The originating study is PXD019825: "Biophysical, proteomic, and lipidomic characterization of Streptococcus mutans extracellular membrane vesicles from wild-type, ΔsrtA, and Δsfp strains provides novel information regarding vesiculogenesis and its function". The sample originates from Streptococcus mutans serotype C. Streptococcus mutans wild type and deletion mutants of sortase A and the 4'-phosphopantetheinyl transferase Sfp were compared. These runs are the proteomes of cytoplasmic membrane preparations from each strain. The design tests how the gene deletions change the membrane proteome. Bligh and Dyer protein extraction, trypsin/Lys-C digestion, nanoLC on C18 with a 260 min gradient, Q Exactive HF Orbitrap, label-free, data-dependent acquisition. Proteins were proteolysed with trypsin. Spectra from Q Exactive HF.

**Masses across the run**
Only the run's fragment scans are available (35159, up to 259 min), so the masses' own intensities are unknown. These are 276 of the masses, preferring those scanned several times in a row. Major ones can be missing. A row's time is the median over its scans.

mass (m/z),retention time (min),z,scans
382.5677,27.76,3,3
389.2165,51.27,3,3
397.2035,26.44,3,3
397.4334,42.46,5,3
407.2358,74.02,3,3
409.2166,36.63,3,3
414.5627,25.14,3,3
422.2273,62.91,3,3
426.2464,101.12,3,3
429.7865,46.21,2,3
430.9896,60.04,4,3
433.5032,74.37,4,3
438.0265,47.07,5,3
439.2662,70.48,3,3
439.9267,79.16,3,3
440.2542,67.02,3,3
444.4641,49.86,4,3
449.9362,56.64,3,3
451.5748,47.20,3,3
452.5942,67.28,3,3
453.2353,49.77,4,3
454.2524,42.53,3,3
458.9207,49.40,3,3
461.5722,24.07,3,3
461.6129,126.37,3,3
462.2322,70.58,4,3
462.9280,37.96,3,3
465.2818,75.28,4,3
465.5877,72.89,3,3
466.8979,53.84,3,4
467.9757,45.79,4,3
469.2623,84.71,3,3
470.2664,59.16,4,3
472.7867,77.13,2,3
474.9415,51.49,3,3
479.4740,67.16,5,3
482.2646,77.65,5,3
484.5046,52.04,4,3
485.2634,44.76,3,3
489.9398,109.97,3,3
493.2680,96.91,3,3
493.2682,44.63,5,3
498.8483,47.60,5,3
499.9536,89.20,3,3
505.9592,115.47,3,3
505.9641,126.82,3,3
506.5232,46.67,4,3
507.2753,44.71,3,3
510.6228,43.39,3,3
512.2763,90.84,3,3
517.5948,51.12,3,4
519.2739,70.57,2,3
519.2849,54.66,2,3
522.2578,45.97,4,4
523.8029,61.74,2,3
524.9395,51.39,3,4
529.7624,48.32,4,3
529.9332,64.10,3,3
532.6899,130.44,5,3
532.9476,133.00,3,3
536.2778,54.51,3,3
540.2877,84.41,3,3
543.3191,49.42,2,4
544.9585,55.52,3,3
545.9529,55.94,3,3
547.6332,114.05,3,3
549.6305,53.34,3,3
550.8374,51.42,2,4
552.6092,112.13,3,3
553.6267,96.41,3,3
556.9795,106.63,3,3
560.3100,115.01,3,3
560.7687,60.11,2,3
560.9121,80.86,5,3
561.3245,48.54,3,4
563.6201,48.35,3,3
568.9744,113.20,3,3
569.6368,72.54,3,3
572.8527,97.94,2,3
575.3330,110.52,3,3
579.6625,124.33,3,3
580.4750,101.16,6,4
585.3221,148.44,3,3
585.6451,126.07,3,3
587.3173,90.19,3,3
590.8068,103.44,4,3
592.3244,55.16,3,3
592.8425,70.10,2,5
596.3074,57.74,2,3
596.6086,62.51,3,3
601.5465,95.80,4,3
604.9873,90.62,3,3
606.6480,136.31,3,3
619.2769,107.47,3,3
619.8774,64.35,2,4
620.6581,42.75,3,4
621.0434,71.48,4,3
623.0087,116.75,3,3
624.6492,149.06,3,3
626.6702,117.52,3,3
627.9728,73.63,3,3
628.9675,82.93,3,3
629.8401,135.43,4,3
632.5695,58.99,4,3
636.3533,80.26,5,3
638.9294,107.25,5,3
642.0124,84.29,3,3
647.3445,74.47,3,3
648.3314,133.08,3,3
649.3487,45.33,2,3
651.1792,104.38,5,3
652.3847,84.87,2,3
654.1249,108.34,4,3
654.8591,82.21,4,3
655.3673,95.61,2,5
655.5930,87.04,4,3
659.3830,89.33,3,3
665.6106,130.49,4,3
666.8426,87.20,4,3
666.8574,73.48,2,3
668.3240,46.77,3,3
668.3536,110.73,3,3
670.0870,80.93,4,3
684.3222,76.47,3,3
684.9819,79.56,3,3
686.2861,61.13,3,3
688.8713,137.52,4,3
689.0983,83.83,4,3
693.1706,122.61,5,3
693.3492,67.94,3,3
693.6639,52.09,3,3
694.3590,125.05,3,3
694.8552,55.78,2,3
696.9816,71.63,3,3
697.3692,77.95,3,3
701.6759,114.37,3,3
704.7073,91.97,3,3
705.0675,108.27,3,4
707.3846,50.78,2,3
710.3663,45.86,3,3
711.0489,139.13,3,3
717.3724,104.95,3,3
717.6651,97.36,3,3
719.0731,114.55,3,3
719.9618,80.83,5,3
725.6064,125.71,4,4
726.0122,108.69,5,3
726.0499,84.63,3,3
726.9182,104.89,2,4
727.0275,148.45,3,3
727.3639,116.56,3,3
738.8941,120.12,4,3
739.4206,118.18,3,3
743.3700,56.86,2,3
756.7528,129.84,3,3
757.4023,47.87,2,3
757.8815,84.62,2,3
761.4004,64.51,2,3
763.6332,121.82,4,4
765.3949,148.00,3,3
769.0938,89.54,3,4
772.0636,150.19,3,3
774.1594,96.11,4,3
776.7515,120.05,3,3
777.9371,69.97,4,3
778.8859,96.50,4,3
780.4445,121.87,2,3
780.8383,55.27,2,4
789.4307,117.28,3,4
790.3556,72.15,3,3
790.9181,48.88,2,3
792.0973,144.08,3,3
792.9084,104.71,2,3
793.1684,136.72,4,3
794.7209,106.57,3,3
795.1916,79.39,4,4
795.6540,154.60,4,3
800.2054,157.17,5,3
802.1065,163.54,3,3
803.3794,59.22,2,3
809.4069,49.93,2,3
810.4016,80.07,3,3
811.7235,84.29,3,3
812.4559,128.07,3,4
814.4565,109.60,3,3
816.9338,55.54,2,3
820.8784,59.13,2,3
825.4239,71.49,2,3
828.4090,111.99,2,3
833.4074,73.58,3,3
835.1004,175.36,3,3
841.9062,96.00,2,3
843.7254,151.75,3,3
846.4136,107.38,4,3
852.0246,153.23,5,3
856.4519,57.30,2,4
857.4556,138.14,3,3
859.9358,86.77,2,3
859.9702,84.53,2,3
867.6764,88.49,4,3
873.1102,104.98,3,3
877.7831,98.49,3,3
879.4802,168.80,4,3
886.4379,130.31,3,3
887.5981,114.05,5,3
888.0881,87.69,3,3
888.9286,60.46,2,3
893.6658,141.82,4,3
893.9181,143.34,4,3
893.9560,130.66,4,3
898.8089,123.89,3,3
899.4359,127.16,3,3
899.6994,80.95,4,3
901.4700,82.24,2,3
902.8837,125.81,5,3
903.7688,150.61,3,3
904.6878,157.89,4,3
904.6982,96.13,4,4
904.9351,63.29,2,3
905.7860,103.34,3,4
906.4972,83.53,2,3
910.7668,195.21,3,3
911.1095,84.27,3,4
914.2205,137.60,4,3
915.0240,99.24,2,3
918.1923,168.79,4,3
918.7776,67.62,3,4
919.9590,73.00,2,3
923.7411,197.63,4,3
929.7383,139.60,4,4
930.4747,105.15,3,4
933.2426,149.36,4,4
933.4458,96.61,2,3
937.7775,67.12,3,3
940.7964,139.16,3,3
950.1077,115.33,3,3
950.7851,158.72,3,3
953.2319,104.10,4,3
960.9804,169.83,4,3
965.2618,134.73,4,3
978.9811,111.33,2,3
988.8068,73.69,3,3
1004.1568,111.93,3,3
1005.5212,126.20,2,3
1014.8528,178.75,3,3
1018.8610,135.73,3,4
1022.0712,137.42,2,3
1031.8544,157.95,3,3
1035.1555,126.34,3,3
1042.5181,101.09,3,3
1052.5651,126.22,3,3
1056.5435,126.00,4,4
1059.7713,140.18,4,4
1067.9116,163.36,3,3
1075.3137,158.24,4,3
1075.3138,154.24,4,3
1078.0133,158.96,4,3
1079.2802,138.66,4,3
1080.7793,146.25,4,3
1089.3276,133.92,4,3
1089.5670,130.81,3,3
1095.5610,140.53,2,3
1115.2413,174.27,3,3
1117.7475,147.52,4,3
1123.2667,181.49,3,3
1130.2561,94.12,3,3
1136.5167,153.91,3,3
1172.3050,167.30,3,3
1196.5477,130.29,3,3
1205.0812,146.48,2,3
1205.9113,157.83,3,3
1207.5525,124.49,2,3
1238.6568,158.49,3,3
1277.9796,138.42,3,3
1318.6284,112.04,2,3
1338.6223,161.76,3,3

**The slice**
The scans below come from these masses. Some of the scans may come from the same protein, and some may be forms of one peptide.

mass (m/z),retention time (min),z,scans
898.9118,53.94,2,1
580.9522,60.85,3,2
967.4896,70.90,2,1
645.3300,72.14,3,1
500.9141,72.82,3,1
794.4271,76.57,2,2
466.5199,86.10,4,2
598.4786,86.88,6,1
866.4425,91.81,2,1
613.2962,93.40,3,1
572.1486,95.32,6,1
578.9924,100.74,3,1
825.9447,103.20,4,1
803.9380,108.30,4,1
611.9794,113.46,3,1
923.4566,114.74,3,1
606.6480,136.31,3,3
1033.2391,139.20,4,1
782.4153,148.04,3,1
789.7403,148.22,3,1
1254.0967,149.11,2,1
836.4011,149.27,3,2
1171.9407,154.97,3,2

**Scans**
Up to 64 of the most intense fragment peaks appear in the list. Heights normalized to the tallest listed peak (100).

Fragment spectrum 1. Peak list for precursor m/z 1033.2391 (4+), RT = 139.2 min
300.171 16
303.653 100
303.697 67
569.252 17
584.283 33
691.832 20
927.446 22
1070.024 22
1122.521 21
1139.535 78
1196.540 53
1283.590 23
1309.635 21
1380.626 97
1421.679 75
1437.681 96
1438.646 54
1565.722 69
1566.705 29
ID: WIEC[Carbamidomethyl]GVEPSHLIPIEDNFWEIGAGPSGPDTEIFFDR, 0.90
Protein: a variant or close relative of Alanine--tRNA ligase (alaS, Q8CWY0)
Fragment ions:
mz,ion
584.283,y4
927.446,y7
1139.535,y9
1196.540,y10
1283.590,y11
1380.626,y12
1437.681,y13
1565.722,y15
300.171,b2
1421.679,b12
1122.521,y9-17
569.252,internal PIEDN

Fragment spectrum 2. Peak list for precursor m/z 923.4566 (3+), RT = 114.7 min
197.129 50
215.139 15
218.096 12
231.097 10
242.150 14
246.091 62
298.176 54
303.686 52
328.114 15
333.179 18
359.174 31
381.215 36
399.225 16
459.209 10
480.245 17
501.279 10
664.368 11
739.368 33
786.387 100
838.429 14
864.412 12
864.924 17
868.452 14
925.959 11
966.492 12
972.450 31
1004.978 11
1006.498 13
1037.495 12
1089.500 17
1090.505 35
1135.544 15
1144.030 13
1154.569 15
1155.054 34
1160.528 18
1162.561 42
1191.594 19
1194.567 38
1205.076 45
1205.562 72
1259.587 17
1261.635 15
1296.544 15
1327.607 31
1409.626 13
ID: AIPVTTIETDLDTAKEM[Oxidation]GAMALFGEK, 0.65; alternatively AIPVTTIETDLDTAKEMGAM[Oxidation]ALFGEK, 0.25
Same sequence; the site is what is uncertain.
Protein: Alanine--tRNA ligase (alaS, Q8CWY0)
Fragment ions, assuming the first:
mz,ion
333.179,y3
480.245,y4
664.368,y6
864.412,y16^2
972.450,y18^2
1144.030,y21^2
1194.567,y22^2
1006.498,y10-64
1135.544,y21-17^2
1162.561,y22-64^2

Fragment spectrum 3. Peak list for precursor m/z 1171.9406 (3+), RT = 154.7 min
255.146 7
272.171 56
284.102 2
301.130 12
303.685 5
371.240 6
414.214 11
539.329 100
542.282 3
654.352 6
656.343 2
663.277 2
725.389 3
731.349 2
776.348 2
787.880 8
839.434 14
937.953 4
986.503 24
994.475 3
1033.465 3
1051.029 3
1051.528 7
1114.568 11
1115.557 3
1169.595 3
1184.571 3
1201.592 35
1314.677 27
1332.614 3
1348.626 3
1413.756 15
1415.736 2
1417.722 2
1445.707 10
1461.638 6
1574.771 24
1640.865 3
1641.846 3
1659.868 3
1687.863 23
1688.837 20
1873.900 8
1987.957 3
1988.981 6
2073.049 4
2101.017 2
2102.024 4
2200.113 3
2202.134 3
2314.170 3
ID: LLAEDIENDRYIEIWNIVLSQFNADPAVPR, 0.99
Protein: Alanine--tRNA ligase (alaS, Q8CWY0)
Fragment ions:
mz,ion
272.171,y2
371.240,y3
539.329,y5
654.352,y6
725.389,y7
839.434,y8
986.503,y9
1114.568,y10
1201.592,y11
1314.677,y12
1413.756,y13
1640.865,y15
542.282,b5
1169.595,b10
1445.707,b12
1574.771,b13
787.880,b13^2
1687.863,b14
1873.900,b15
1987.957,b16
994.475,b16^2
1051.029,b17^2
2200.113,b18
255.146,y2-17
1184.571,y11-17
1417.722,a12
301.130,internal WN
414.214,internal IWN
1051.528,b17^2 M+1

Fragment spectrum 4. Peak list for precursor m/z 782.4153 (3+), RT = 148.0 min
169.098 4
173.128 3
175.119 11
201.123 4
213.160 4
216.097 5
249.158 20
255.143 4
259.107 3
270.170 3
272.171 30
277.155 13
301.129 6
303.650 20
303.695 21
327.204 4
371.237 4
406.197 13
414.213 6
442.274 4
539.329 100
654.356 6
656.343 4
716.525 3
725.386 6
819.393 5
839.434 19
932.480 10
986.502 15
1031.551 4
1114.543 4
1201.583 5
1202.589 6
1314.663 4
Compared with scan 3, the neutral mass is about 1168.58 Da lighter. Recurring here: that scan's y5, y6, y7, y8, y9, y10, y11 and y12. Moved by the same mass: that scan's b13 to 406.197 (b3 here), b16 to 819.393 (b6 here), b18 to 1031.551 (b8 here).
ID: YIEIWNIVLSQFNADPAVPR, 0.99
Protein: Alanine--tRNA ligase (alaS, Q8CWY0)
Fragment ions:
mz,ion
175.119,y1
272.171,y2
371.237,y3
442.274,y4
539.329,y5
270.170,y5^2
654.356,y6
725.386,y7
839.434,y8
986.502,y9
1114.543,y10
1201.583,y11
1314.663,y12
277.155,b2
406.197,b3
819.393,b6
932.480,b7
1031.551,b8
255.143,y2-17
249.158,a2
169.098,internal PA
173.128,internal LS-28
201.123,internal LS
213.160,internal IV
216.097,internal SQ
301.129,internal WN
327.204,internal NIV
414.213,internal IWN
1202.589,y11 M+1

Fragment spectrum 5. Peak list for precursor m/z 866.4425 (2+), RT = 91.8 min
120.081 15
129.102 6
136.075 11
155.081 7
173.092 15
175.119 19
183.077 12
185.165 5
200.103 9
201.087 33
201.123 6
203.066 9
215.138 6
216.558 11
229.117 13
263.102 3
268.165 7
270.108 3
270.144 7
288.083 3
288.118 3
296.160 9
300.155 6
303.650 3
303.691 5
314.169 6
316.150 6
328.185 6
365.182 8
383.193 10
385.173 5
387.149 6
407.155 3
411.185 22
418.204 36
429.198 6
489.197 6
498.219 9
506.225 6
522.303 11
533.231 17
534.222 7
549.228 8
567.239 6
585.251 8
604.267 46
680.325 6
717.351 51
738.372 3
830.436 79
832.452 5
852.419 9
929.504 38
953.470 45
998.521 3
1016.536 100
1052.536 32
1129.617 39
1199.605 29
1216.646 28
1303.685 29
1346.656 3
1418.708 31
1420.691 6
ID: EALDSSLSVIIADNER, 0.99
Protein: a variant or close relative of Alanine--tRNA ligase (alaS, Q8CWY0)
Fragment ions:
mz,ion
175.119,y1
418.204,y3
533.231,y4
604.267,y5
717.351,y6
830.436,y7
929.504,y8
1016.536,y9
1129.617,y10
1216.646,y11
1303.685,y12
1418.708,y13
201.087,b2
314.169,b3
429.198,b4
998.521,y9-18
183.077,b2-18
296.160,b3-18
411.185,b4-18
498.219,b5-18
585.251,b6-18
173.092,a2
201.123,internal SL
203.066,internal DS
229.117,internal LD
300.155,internal ALD
316.150,internal LDS

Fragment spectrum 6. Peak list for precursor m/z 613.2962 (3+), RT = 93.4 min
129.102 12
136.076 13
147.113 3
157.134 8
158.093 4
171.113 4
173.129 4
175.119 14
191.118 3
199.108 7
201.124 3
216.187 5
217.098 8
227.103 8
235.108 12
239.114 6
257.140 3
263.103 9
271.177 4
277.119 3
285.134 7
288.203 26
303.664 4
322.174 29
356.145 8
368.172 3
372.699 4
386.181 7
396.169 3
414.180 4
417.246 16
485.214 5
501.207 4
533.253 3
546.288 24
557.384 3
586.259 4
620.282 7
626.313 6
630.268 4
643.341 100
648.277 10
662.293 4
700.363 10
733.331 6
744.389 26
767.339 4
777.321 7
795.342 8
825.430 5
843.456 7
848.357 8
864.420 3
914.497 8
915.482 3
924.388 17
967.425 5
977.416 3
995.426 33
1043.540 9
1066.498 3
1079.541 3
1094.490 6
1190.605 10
ID: FDFTHFEAVTPEELR, 0.99
Protein: Alanine--tRNA ligase (alaS, Q8CWY0)
Fragment ions:
mz,ion
175.119,y1
288.203,y2
417.246,y3
546.288,y4
643.341,y5
322.174,y5^2
744.389,y6
372.699,y6^2
843.456,y7
914.497,y8
1043.540,y9
1190.605,y10
263.103,b2
648.277,b5
795.342,b6
924.388,b7
995.426,b8
1094.490,b9
158.093,y1-17
271.177,y2-17
626.313,y5-17
630.268,b5-18
977.416,b8-18
235.108,a2
620.282,a5
967.425,a8
1066.498,a9
171.113,internal AV
173.129,internal VT-28
199.108,internal TP
201.124,internal VT
227.103,internal PE
239.114,internal TH
257.140,internal HF-28
277.119,internal FE
285.134,internal HF
356.145,internal PEE
368.172,internal FTH-18
386.181,internal FTH
396.169,internal HFE-18
414.180,internal HFE
485.214,internal HFEA
501.207,internal DFTH
533.253,internal FTHF

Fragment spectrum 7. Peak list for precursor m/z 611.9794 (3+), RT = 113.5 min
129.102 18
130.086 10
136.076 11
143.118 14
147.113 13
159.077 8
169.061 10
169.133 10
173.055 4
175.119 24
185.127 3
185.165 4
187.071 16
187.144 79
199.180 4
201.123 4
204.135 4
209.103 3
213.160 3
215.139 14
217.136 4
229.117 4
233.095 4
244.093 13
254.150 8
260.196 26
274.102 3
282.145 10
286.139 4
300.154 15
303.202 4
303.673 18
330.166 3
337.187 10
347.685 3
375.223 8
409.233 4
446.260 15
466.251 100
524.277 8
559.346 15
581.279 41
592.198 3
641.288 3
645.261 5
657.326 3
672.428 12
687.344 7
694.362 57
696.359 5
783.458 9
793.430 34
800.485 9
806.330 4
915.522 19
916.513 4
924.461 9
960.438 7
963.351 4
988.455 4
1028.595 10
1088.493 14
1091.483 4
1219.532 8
ID: TIDAGSNM[Oxidation]LDQLLADLK, 0.99
Protein: Alanine--tRNA ligase (alaS, Q8CWY0)
Fragment ions:
mz,ion
147.113,y1
260.196,y2
375.223,y3
446.260,y4
559.346,y5
672.428,y6
800.485,y7
1028.595,y9
215.139,b2
330.166,b3
806.330,b8
129.102,y1-18
130.086,y1-17
783.458,y7-17
641.288,b7-18
187.144,a2
244.093,internal DAG
Probable second peptide in the scan: EGLMTTIHAYTGDQMVLDGPHR/4 at m/z 611.29, with y1 175.119, b2 187.071, b3 300.154, y3 409.233, y4 466.251, y5 581.279, y6 694.362, y7 793.430

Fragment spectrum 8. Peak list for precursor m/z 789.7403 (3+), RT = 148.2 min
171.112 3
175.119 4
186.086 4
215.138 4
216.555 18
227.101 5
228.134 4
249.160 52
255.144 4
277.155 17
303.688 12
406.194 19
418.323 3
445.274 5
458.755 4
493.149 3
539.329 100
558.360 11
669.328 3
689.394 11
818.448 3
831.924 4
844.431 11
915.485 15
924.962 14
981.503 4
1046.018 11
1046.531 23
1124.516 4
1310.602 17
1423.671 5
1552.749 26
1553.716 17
ID: YIEIWNIVLSQFNADPAVPR + a sodium ion in place of a proton (+21.982 Da) (site open), 0.40
Protein: Alanine--tRNA ligase (alaS, Q8CWY0), if the peptide is right
Fragment ions:
mz,ion
175.119,y1
539.329,y5
831.924,y15^2
924.962,y16^2
981.503,y17^2
1046.018,y18^2
277.155,b2
406.194,b3
255.144,y2-17
249.160,a2
171.112,internal AV
186.086,internal NA
228.134,internal NI

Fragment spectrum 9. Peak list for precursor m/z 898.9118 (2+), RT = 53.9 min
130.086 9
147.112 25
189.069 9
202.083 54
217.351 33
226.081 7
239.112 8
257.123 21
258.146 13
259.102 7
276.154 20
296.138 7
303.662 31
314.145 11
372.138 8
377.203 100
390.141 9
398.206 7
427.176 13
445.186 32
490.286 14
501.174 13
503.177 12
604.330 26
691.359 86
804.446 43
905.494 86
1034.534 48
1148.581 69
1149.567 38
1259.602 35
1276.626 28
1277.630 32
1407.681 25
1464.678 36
ID: GGSMGMQNETLSNITEK, 0.99
Protein: Alanine--tRNA ligase (alaS, Q8CWY0)
Fragment ions:
mz,ion
147.112,y1
276.154,y2
377.203,y3
490.286,y4
604.330,y5
691.359,y6
804.446,y7
905.494,y8
1034.534,y9
1148.581,y10
1276.626,y11
1407.681,y12
1464.678,y13
202.083,b3
390.141,b5
130.086,y1-17
258.146,y2-18
1259.602,y11-17
372.138,b5-18
503.177,b6-18
189.069,internal MG
1277.630,y11 M+1

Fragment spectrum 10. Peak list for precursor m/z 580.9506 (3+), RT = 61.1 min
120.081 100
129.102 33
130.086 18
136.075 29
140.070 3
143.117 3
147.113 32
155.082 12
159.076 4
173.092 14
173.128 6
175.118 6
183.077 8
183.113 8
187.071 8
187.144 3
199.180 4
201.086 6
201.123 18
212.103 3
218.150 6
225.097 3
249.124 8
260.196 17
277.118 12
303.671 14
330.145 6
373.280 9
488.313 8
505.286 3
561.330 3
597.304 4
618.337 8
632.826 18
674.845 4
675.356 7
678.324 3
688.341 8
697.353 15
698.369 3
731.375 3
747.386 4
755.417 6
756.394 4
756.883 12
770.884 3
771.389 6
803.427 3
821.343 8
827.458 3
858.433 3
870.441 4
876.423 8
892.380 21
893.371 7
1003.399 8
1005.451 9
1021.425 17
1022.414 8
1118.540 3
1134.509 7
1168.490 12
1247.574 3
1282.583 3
ID: EAFEAYRQEEDILK, 0.99
Protein: Alanine--tRNA ligase (alaS, Q8CWY0)
Fragment ions:
mz,ion
147.113,y1
260.196,y2
373.280,y3
187.144,y3^2
488.313,y4
597.304,y9^2
632.826,y10^2
697.353,y11^2
770.884,y12^2
201.086,b2
129.102,y1-18
130.086,y1-17
688.341,y11-18^2
183.077,b2-18
330.145,b3-18
173.092,a2
249.124,internal FE-28
277.118,internal FE
120.081,imm. F
136.075,imm. Y
771.389,y12^2 M+1

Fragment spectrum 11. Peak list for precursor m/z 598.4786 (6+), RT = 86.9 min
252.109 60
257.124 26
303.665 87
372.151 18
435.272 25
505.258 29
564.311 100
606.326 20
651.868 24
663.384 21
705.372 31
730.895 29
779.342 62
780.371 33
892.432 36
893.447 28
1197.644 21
ID: NHTATHLLHAALHNVIGNHATQAGSLNEVEFLR, 0.60
Protein: Alanine--tRNA ligase (alaS, Q8CWY0), if the peptide is right
Fragment ions:
mz,ion
435.272,y3
564.311,y4
663.384,y5
893.447,y16^2
252.109,b2
257.124,internal QAG

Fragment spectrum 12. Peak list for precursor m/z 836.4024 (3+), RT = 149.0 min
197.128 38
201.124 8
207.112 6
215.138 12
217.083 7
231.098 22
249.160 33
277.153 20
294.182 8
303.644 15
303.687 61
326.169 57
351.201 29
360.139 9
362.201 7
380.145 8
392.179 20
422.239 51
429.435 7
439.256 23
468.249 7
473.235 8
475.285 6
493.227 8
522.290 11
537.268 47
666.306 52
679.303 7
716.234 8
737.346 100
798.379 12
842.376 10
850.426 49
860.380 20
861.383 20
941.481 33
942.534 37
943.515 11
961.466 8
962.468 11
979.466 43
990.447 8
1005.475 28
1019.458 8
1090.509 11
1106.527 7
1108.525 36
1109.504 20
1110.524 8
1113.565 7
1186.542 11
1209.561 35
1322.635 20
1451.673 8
ID: LYDTYGFPVELTEELAEDAGFK, 0.99
Protein: Alanine--tRNA ligase (alaS, Q8CWY0)
Fragment ions:
mz,ion
294.182,y2
351.201,y3
422.239,y4
537.268,y5
666.306,y6
737.346,y7
850.426,y8
979.466,y9
1108.525,y10
1209.561,y11
1322.635,y12
1451.673,y13
277.153,b2
392.179,b3
493.227,b4
860.380,b7
961.466,y9-18
1090.509,y10-18
842.376,b7-18
249.160,a2
197.128,internal PV
215.138,internal LT
217.083,internal DT
231.098,internal TE
326.169,internal PVE
360.139,internal TEE
380.145,internal YDT
439.256,internal PVEL
473.235,internal FPVE
861.383,b7 M+1

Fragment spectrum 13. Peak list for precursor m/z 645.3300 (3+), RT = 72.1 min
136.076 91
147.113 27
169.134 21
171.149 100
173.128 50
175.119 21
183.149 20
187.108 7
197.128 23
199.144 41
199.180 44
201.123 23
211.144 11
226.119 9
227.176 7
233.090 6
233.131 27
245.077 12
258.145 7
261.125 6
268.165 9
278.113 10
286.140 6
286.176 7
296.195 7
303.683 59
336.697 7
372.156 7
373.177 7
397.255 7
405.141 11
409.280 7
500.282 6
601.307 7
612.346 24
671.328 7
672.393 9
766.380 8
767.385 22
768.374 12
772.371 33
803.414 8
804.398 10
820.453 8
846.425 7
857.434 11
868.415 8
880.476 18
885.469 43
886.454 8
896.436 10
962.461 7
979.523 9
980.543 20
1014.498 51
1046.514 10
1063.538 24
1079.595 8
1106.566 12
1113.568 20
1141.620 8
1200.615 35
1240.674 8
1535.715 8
ID: VVSIGDYSVELC[Carbamidomethyl]GGTHLK, 0.99
Protein: Alanine--tRNA ligase (alaS, Q8CWY0)
Fragment ions:
mz,ion
147.113,y1
397.255,y3
612.346,y6
772.371,y7
885.469,y8
1014.498,y9
1113.568,y10
1200.615,y11
1535.715,y14
768.374,y14^2
868.415,y16^2
199.144,b2
286.176,b3
268.165,b3-18
171.149,a2
173.128,internal SI-28
187.108,internal VS
201.123,internal SI
258.145,internal SIG
286.140,internal IGD
136.076,imm. Y

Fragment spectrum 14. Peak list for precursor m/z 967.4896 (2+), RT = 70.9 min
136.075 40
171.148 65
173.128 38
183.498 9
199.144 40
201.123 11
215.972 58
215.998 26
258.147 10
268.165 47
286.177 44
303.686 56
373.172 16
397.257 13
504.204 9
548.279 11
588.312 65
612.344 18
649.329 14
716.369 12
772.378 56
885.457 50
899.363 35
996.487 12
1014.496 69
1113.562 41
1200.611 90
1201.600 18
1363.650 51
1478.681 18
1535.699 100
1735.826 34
The same neutral mass as scan 13, in a different charge state. The peaks in common include that scan's y3, y6, y7, y8, y9, y10, y11 and y14.
ID: VVSIGDYSVELC[Carbamidomethyl]GGTHLK, 0.99
Protein: Alanine--tRNA ligase (alaS, Q8CWY0)
Fragment ions:
mz,ion
397.257,y3
612.344,y6
772.378,y7
885.457,y8
1014.496,y9
1113.562,y10
1200.611,y11
1363.650,y12
1478.681,y13
1535.699,y14
1735.826,y16
199.144,b2
286.177,b3
996.487,y9-18
548.279,y10-18^2
268.165,b3-18
716.369,b7-18
171.148,a2
173.128,internal SI-28
201.123,internal SI
373.172,internal SIGD
136.075,imm. Y

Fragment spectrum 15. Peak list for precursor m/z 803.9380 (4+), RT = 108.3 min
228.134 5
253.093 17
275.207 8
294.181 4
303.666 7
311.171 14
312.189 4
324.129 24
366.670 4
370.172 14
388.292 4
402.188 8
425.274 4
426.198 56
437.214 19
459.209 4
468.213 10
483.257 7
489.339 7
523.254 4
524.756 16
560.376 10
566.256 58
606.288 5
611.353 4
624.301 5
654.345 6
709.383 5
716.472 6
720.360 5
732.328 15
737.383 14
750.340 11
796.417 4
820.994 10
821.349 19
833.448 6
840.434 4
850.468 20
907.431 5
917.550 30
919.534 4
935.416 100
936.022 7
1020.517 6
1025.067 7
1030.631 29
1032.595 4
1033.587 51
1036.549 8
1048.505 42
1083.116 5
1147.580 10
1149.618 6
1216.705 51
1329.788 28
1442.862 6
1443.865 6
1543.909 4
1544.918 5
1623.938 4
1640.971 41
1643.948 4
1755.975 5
ID: DHAIEPSANLVPVNDPTLLWINSGVATLKK, 0.99
Protein: Alanine--tRNA ligase (alaS, Q8CWY0)
Fragment ions:
mz,ion
275.207,y2
388.292,y3
489.339,y4
560.376,y5
716.472,y7
917.550,y9
1030.631,y10
1216.705,y11
1329.788,y12
1442.862,y13
1543.909,y14
1640.971,y15
820.994,y15^2
1033.587,y19^2
1083.116,y20^2
253.093,b2
324.129,b3
437.214,b4
566.256,b5
750.340,b7
935.416,b9
468.213,b9^2
1048.505,b10
524.756,b10^2
1147.580,b11
1623.938,y15-17
1025.067,y19-17^2
732.328,b7-18
366.670,b7-18^2
402.188,b8-18^2
459.209,b9-18^2
720.360,b14-18^2
907.431,a9
228.134,internal NL
294.181,internal PTL-18
311.171,internal PVN
312.189,internal PTL
370.172,internal PSAN
425.274,internal PTLL
426.198,internal PVND
483.257,internal PSANL
523.254,internal PVNDP
611.353,internal PTLLW
624.301,internal PVNDPT
1443.865,y13 M+1
1544.918,y14 M+1

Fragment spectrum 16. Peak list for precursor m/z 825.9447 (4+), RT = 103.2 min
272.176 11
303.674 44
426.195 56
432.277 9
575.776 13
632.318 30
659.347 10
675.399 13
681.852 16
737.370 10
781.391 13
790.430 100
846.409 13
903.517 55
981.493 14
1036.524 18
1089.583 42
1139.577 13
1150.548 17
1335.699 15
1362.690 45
ID: SKDHAIEPSANLVPVNDPTLLWIN[Deamidated]SGVATLK, 0.90
Protein: Alanine--tRNA ligase (alaS, Q8CWY0)
Fragment ions:
mz,ion
432.277,y4
675.399,y7
790.430,y8
903.517,y9
1089.583,y10
781.391,b7
1036.524,b10
1150.548,b11
575.776,b11^2
632.318,b12^2
1362.690,b13
681.852,b13^2
426.195,internal PVND

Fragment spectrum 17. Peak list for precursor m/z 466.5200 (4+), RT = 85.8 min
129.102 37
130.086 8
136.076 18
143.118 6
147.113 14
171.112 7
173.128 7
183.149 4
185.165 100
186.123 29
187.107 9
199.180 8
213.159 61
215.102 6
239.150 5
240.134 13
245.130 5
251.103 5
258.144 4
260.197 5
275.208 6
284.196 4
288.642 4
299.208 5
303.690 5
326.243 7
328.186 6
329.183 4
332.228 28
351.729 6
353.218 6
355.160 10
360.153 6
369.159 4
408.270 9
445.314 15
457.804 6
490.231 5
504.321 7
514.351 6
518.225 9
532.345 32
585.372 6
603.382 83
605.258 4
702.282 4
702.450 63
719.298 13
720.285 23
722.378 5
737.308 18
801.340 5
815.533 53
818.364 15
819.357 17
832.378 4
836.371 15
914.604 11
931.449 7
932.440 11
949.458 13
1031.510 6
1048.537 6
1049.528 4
ID: QKDYSDVLVLVASIGKK, 0.99
Protein: Alanine--tRNA ligase (alaS, Q8CWY0)
Fragment ions:
mz,ion
147.113,y1
275.208,y2
332.228,y3
445.314,y4
532.345,y5
603.382,y6
702.450,y7
351.729,y7^2
815.533,y8
408.270,y8^2
914.604,y9
457.804,y9^2
514.351,y10^2
737.308,b6
369.159,b6^2
836.371,b7
949.458,b8
1048.537,b9
129.102,y1-18
130.086,y1-17
585.372,y6-18
239.150,b2-18
240.134,b2-17
355.160,b3-17
518.225,b4-17
605.258,b5-17
719.298,b6-18
720.285,b6-17
360.153,b6-18^2
818.364,b7-18
819.357,b7-17
931.449,b8-18
932.440,b8-17
1031.510,b9-17
143.118,internal VA-28
171.112,internal VA
185.165,internal VL-28
186.123,internal GK
187.107,internal DV-28
213.159,internal VL
215.102,internal DV
251.103,internal YS
258.144,internal VAS
284.196,internal LVA
299.208,internal IGK
326.243,internal LVL
328.186,internal DVL
329.183,internal ASIG
136.076,imm. Y

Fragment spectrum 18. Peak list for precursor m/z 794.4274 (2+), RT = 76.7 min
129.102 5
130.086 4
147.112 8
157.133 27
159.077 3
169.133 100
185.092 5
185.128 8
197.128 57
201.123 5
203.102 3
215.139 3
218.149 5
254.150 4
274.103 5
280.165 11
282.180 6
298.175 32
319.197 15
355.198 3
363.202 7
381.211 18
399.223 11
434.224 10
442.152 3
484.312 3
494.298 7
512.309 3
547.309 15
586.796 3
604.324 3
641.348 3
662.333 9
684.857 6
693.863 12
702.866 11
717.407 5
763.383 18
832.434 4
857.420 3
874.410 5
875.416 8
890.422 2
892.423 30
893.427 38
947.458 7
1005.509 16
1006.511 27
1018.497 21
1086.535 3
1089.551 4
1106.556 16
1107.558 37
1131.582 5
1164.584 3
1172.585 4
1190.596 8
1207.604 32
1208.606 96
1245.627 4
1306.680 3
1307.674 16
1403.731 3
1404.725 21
ID: AIPVTTIETDLDTAK, 0.99
Protein: Alanine--tRNA ligase (alaS, Q8CWY0)
Fragment ions:
mz,ion
147.112,y1
218.149,y2
319.197,y3
434.224,y4
547.309,y5
662.333,y6
763.383,y7
892.423,y8
1005.509,y9
1106.556,y10
1207.604,y11
1306.680,y12
1403.731,y13
185.128,b2
282.180,b3
129.102,y1-18
130.086,y1-17
201.123,y2-17
874.410,y8-18
157.133,a2
280.165,internal PVT-18
298.175,internal PVT
399.223,internal PVTT
512.309,internal PVTTI
641.348,internal PVTTIE

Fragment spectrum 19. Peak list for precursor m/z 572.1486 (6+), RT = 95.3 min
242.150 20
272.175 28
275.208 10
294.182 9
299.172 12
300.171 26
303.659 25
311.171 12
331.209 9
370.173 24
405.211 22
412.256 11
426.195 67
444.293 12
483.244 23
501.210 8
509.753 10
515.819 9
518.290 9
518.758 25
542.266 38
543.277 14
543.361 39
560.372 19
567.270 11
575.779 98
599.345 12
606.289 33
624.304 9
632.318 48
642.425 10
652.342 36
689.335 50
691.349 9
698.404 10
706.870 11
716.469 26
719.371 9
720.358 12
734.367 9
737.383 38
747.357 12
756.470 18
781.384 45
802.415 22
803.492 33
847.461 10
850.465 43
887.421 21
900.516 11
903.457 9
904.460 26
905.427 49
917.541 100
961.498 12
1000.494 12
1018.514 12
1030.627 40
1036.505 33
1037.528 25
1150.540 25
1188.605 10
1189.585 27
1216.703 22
Relative to scan 15, the neutral mass is about 215.13 Da heavier. Recurring here: scan 15's y2, y5, y7, y9, y10 and y11. Moved by the same mass, divided by the ion's charge: scan 15's b4 to 652.342 (b6 here), b5 to 781.384 (b7 here), b9 to 1150.540 (b11 here), b9^2 to 575.779 (b11^2 here), b10^2 to 632.318 (b12^2 here).
ID: SKDHAIEPSANLVPVNDPTLLWINSGVATLKK, 0.90
Protein: Alanine--tRNA ligase (alaS, Q8CWY0)
Fragment ions:
mz,ion
275.208,y2
560.372,y5
716.469,y7
803.492,y8
917.541,y9
1030.627,y10
515.819,y10^2
1216.703,y11
652.342,b6
781.384,b7
483.244,b9^2
1036.505,b10
518.758,b10^2
1150.540,b11
575.779,b11^2
632.318,b12^2
272.175,y5-17^2
642.425,y6-17
900.516,y9-17
509.753,b10-18^2
567.270,b11-17^2
299.172,internal ANL
300.171,internal LW
311.171,internal PVN
370.173,internal PSAN
426.195,internal PVND
624.304,internal PVNDPT

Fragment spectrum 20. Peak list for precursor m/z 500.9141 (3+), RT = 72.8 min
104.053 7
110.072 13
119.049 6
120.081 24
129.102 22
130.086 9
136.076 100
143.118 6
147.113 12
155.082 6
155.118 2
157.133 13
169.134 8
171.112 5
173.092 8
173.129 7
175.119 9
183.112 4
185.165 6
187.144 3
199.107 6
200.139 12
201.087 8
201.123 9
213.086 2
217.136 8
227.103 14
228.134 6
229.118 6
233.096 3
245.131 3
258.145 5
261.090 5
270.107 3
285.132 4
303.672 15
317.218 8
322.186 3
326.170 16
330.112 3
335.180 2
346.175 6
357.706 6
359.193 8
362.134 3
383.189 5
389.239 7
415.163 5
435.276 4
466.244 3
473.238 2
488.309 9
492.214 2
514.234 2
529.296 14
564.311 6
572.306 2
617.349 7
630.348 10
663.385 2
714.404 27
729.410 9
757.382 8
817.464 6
ID: IMESYYPEVLEK, 0.99
Protein: Alanine--tRNA ligase (alaS, Q8CWY0)
Fragment ions:
mz,ion
147.113,y1
389.239,y3
488.309,y4
617.349,y5
714.404,y6
357.706,y6^2
245.131,b2
129.102,y1-18
130.086,y1-17
258.145,y2-18
217.136,a2
346.175,a3
326.170,internal PEV
104.053,imm. M
136.076,imm. Y

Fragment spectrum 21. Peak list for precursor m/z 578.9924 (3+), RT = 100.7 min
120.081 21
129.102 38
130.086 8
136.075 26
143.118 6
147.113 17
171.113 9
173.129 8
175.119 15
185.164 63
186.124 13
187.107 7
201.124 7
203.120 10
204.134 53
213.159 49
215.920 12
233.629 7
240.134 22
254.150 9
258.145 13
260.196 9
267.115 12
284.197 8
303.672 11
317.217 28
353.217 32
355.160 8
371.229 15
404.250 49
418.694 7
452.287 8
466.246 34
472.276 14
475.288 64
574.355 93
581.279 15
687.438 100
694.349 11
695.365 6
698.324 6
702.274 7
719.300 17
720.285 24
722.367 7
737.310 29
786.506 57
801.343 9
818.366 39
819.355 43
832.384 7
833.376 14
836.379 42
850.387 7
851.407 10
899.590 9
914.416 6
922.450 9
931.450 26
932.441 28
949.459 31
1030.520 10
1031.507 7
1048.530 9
Against scan 17, the neutral mass is about 128.10 Da lighter. Recurring here: scan 17's b6, b7, b8, b9 and y1. Moved by the same mass: scan 17's y3 to 204.134 (y2 here), y4 to 317.217 (y3 here), y5 to 404.250 (y4 here), y6 to 475.288 (y5 here), y7 to 574.355 (y6 here).
ID: QKDYSDVLVLVASIGK, 0.99
Protein: Alanine--tRNA ligase (alaS, Q8CWY0)
Fragment ions:
mz,ion
147.113,y1
204.134,y2
317.217,y3
404.250,y4
475.288,y5
574.355,y6
687.438,y7
786.506,y8
899.590,y9
737.310,b6
836.379,b7
418.694,b7^2
949.459,b8
1048.530,b9
129.102,y1-18
130.086,y1-17
186.124,y2-18
187.107,y2-17
240.134,b2-17
355.160,b3-17
719.300,b6-18
720.285,b6-17
818.366,b7-18
819.355,b7-17
931.450,b8-18
932.441,b8-17
1030.520,b9-18
1031.507,b9-17
143.118,internal VA-28
171.113,internal VA
173.129,internal SI-28
185.164,internal VL-28
201.124,internal SI
213.159,internal VL
258.145,internal VAS
284.197,internal LVA
371.229,internal LVAS
136.075,imm. Y

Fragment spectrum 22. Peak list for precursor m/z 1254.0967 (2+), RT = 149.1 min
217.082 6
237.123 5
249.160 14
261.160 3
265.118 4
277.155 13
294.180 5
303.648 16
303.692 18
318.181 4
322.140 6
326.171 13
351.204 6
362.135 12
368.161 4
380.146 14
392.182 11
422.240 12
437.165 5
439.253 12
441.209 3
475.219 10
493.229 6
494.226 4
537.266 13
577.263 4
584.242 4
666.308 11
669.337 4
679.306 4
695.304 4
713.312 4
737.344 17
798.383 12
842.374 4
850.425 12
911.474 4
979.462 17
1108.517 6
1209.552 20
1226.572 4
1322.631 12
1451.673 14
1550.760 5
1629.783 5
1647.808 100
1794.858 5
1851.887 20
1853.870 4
Same neutral mass as scan 12, in a different charge state and at about the same time. Recurring here: scan 12's y6, y7, y8, y9, y10, y11, y12 and y13.
ID: LYDTYGFPVELTEELAEDAGFK, 0.99
Protein: Alanine--tRNA ligase (alaS, Q8CWY0)
Fragment ions:
mz,ion
294.180,y2
351.204,y3
422.240,y4
537.266,y5
666.308,y6
737.344,y7
850.425,y8
979.462,y9
1108.517,y10
1209.552,y11
1322.631,y12
1451.673,y13
1550.760,y14
1647.808,y15
1794.858,y16
1851.887,y17
277.155,b2
392.182,b3
493.229,b4
713.312,b6
1629.783,y15-18
475.219,b4-18
695.304,b6-18
842.374,b7-18
249.160,a2
217.082,internal DT
237.123,internal TY-28
265.118,internal TY
322.140,internal TYG
326.171,internal PVE
362.135,internal YDT-18
368.161,internal YGF
380.146,internal YDT
437.165,internal DTYG
439.253,internal PVEL

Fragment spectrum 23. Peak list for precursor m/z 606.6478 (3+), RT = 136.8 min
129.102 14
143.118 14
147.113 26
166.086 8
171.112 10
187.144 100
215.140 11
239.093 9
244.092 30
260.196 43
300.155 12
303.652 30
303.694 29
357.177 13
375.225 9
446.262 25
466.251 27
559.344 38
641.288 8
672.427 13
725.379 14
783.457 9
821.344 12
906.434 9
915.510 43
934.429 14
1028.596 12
Relative to scan 7, this peptide measures about 15.99 Da lighter. The peaks in common include scan 7's b2, y1, y2, y3, y4, y5, y6 and y9.
ID: TIDAGSNMLDQLLADLK, 0.99
Protein: Alanine--tRNA ligase (alaS, Q8CWY0)
Fragment ions:
mz,ion
147.113,y1
260.196,y2
375.225,y3
446.262,y4
559.344,y5
672.427,y6
915.510,y8
1028.596,y9
215.140,b2
129.102,y1-18
783.457,y7-17
641.288,b7-18
187.144,a2
244.092,internal DQ
300.155,internal IDA
357.177,internal LDQ

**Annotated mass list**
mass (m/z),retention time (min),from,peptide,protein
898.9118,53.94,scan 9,GGSMGMQNETLSNITEK,alaS
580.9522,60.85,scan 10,EAFEAYRQEEDILK,alaS
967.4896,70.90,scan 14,VVSIGDYSVELC[Carbamidomethyl]GGTHLK,alaS
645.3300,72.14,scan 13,VVSIGDYSVELC[Carbamidomethyl]GGTHLK,alaS
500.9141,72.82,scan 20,IMESYYPEVLEK,alaS
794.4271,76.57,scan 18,AIPVTTIETDLDTAK,alaS
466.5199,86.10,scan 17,QKDYSDVLVLVASIGKK,alaS
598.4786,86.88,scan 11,NHTATHLLHAALHNVIGNHATQAGSLNEVEFLR (uncertain),"alaS, if the peptide is right"
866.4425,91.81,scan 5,EALDSSLSVIIADNER,a variant or close relative of alaS
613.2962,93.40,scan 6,FDFTHFEAVTPEELR,alaS
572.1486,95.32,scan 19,SKDHAIEPSANLVPVNDPTLLWINSGVATLKK,alaS
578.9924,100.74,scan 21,QKDYSDVLVLVASIGK,alaS
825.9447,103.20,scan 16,SKDHAIEPSANLVPVNDPTLLWIN[Deamidated]SGVATLK,alaS
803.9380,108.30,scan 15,DHAIEPSANLVPVNDPTLLWINSGVATLKK,alaS
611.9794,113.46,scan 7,TIDAGSNM[Oxidation]LDQLLADLK,alaS
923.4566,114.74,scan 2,AIPVTTIETDLDTAKEM[Oxidation]GAMALFGEK (site uncertain),alaS
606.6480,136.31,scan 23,TIDAGSNMLDQLLADLK,alaS
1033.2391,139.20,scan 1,WIEC[Carbamidomethyl]GVEPSHLIPIEDNFWEIGAGPSGPDTEIFFDR,a variant or close relative of alaS
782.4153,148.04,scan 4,YIEIWNIVLSQFNADPAVPR,alaS
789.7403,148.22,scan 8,YIEIWNIVLSQFNADPAVPR + a sodium ion in place of a proton (+21.982 Da) (site open) (only a guess),"alaS, if the peptide is right"
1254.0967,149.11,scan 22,LYDTYGFPVELTEELAEDAGFK,alaS
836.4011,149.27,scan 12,LYDTYGFPVELTEELAEDAGFK,alaS
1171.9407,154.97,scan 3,LLAEDIENDRYIEIWNIVLSQFNADPAVPR,alaS

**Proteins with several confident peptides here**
- Scans 1, 2, 3, 4, 5, 6, 7, 9, 10, 12, 13, 14, 15, 16, 17, 18, 19, 20, 21, 22 and 23: 18 peptides of Alanine--tRNA ligase (alaS, Q8CWY0) or of its close relatives. Scans 8 and 11 may belong here too.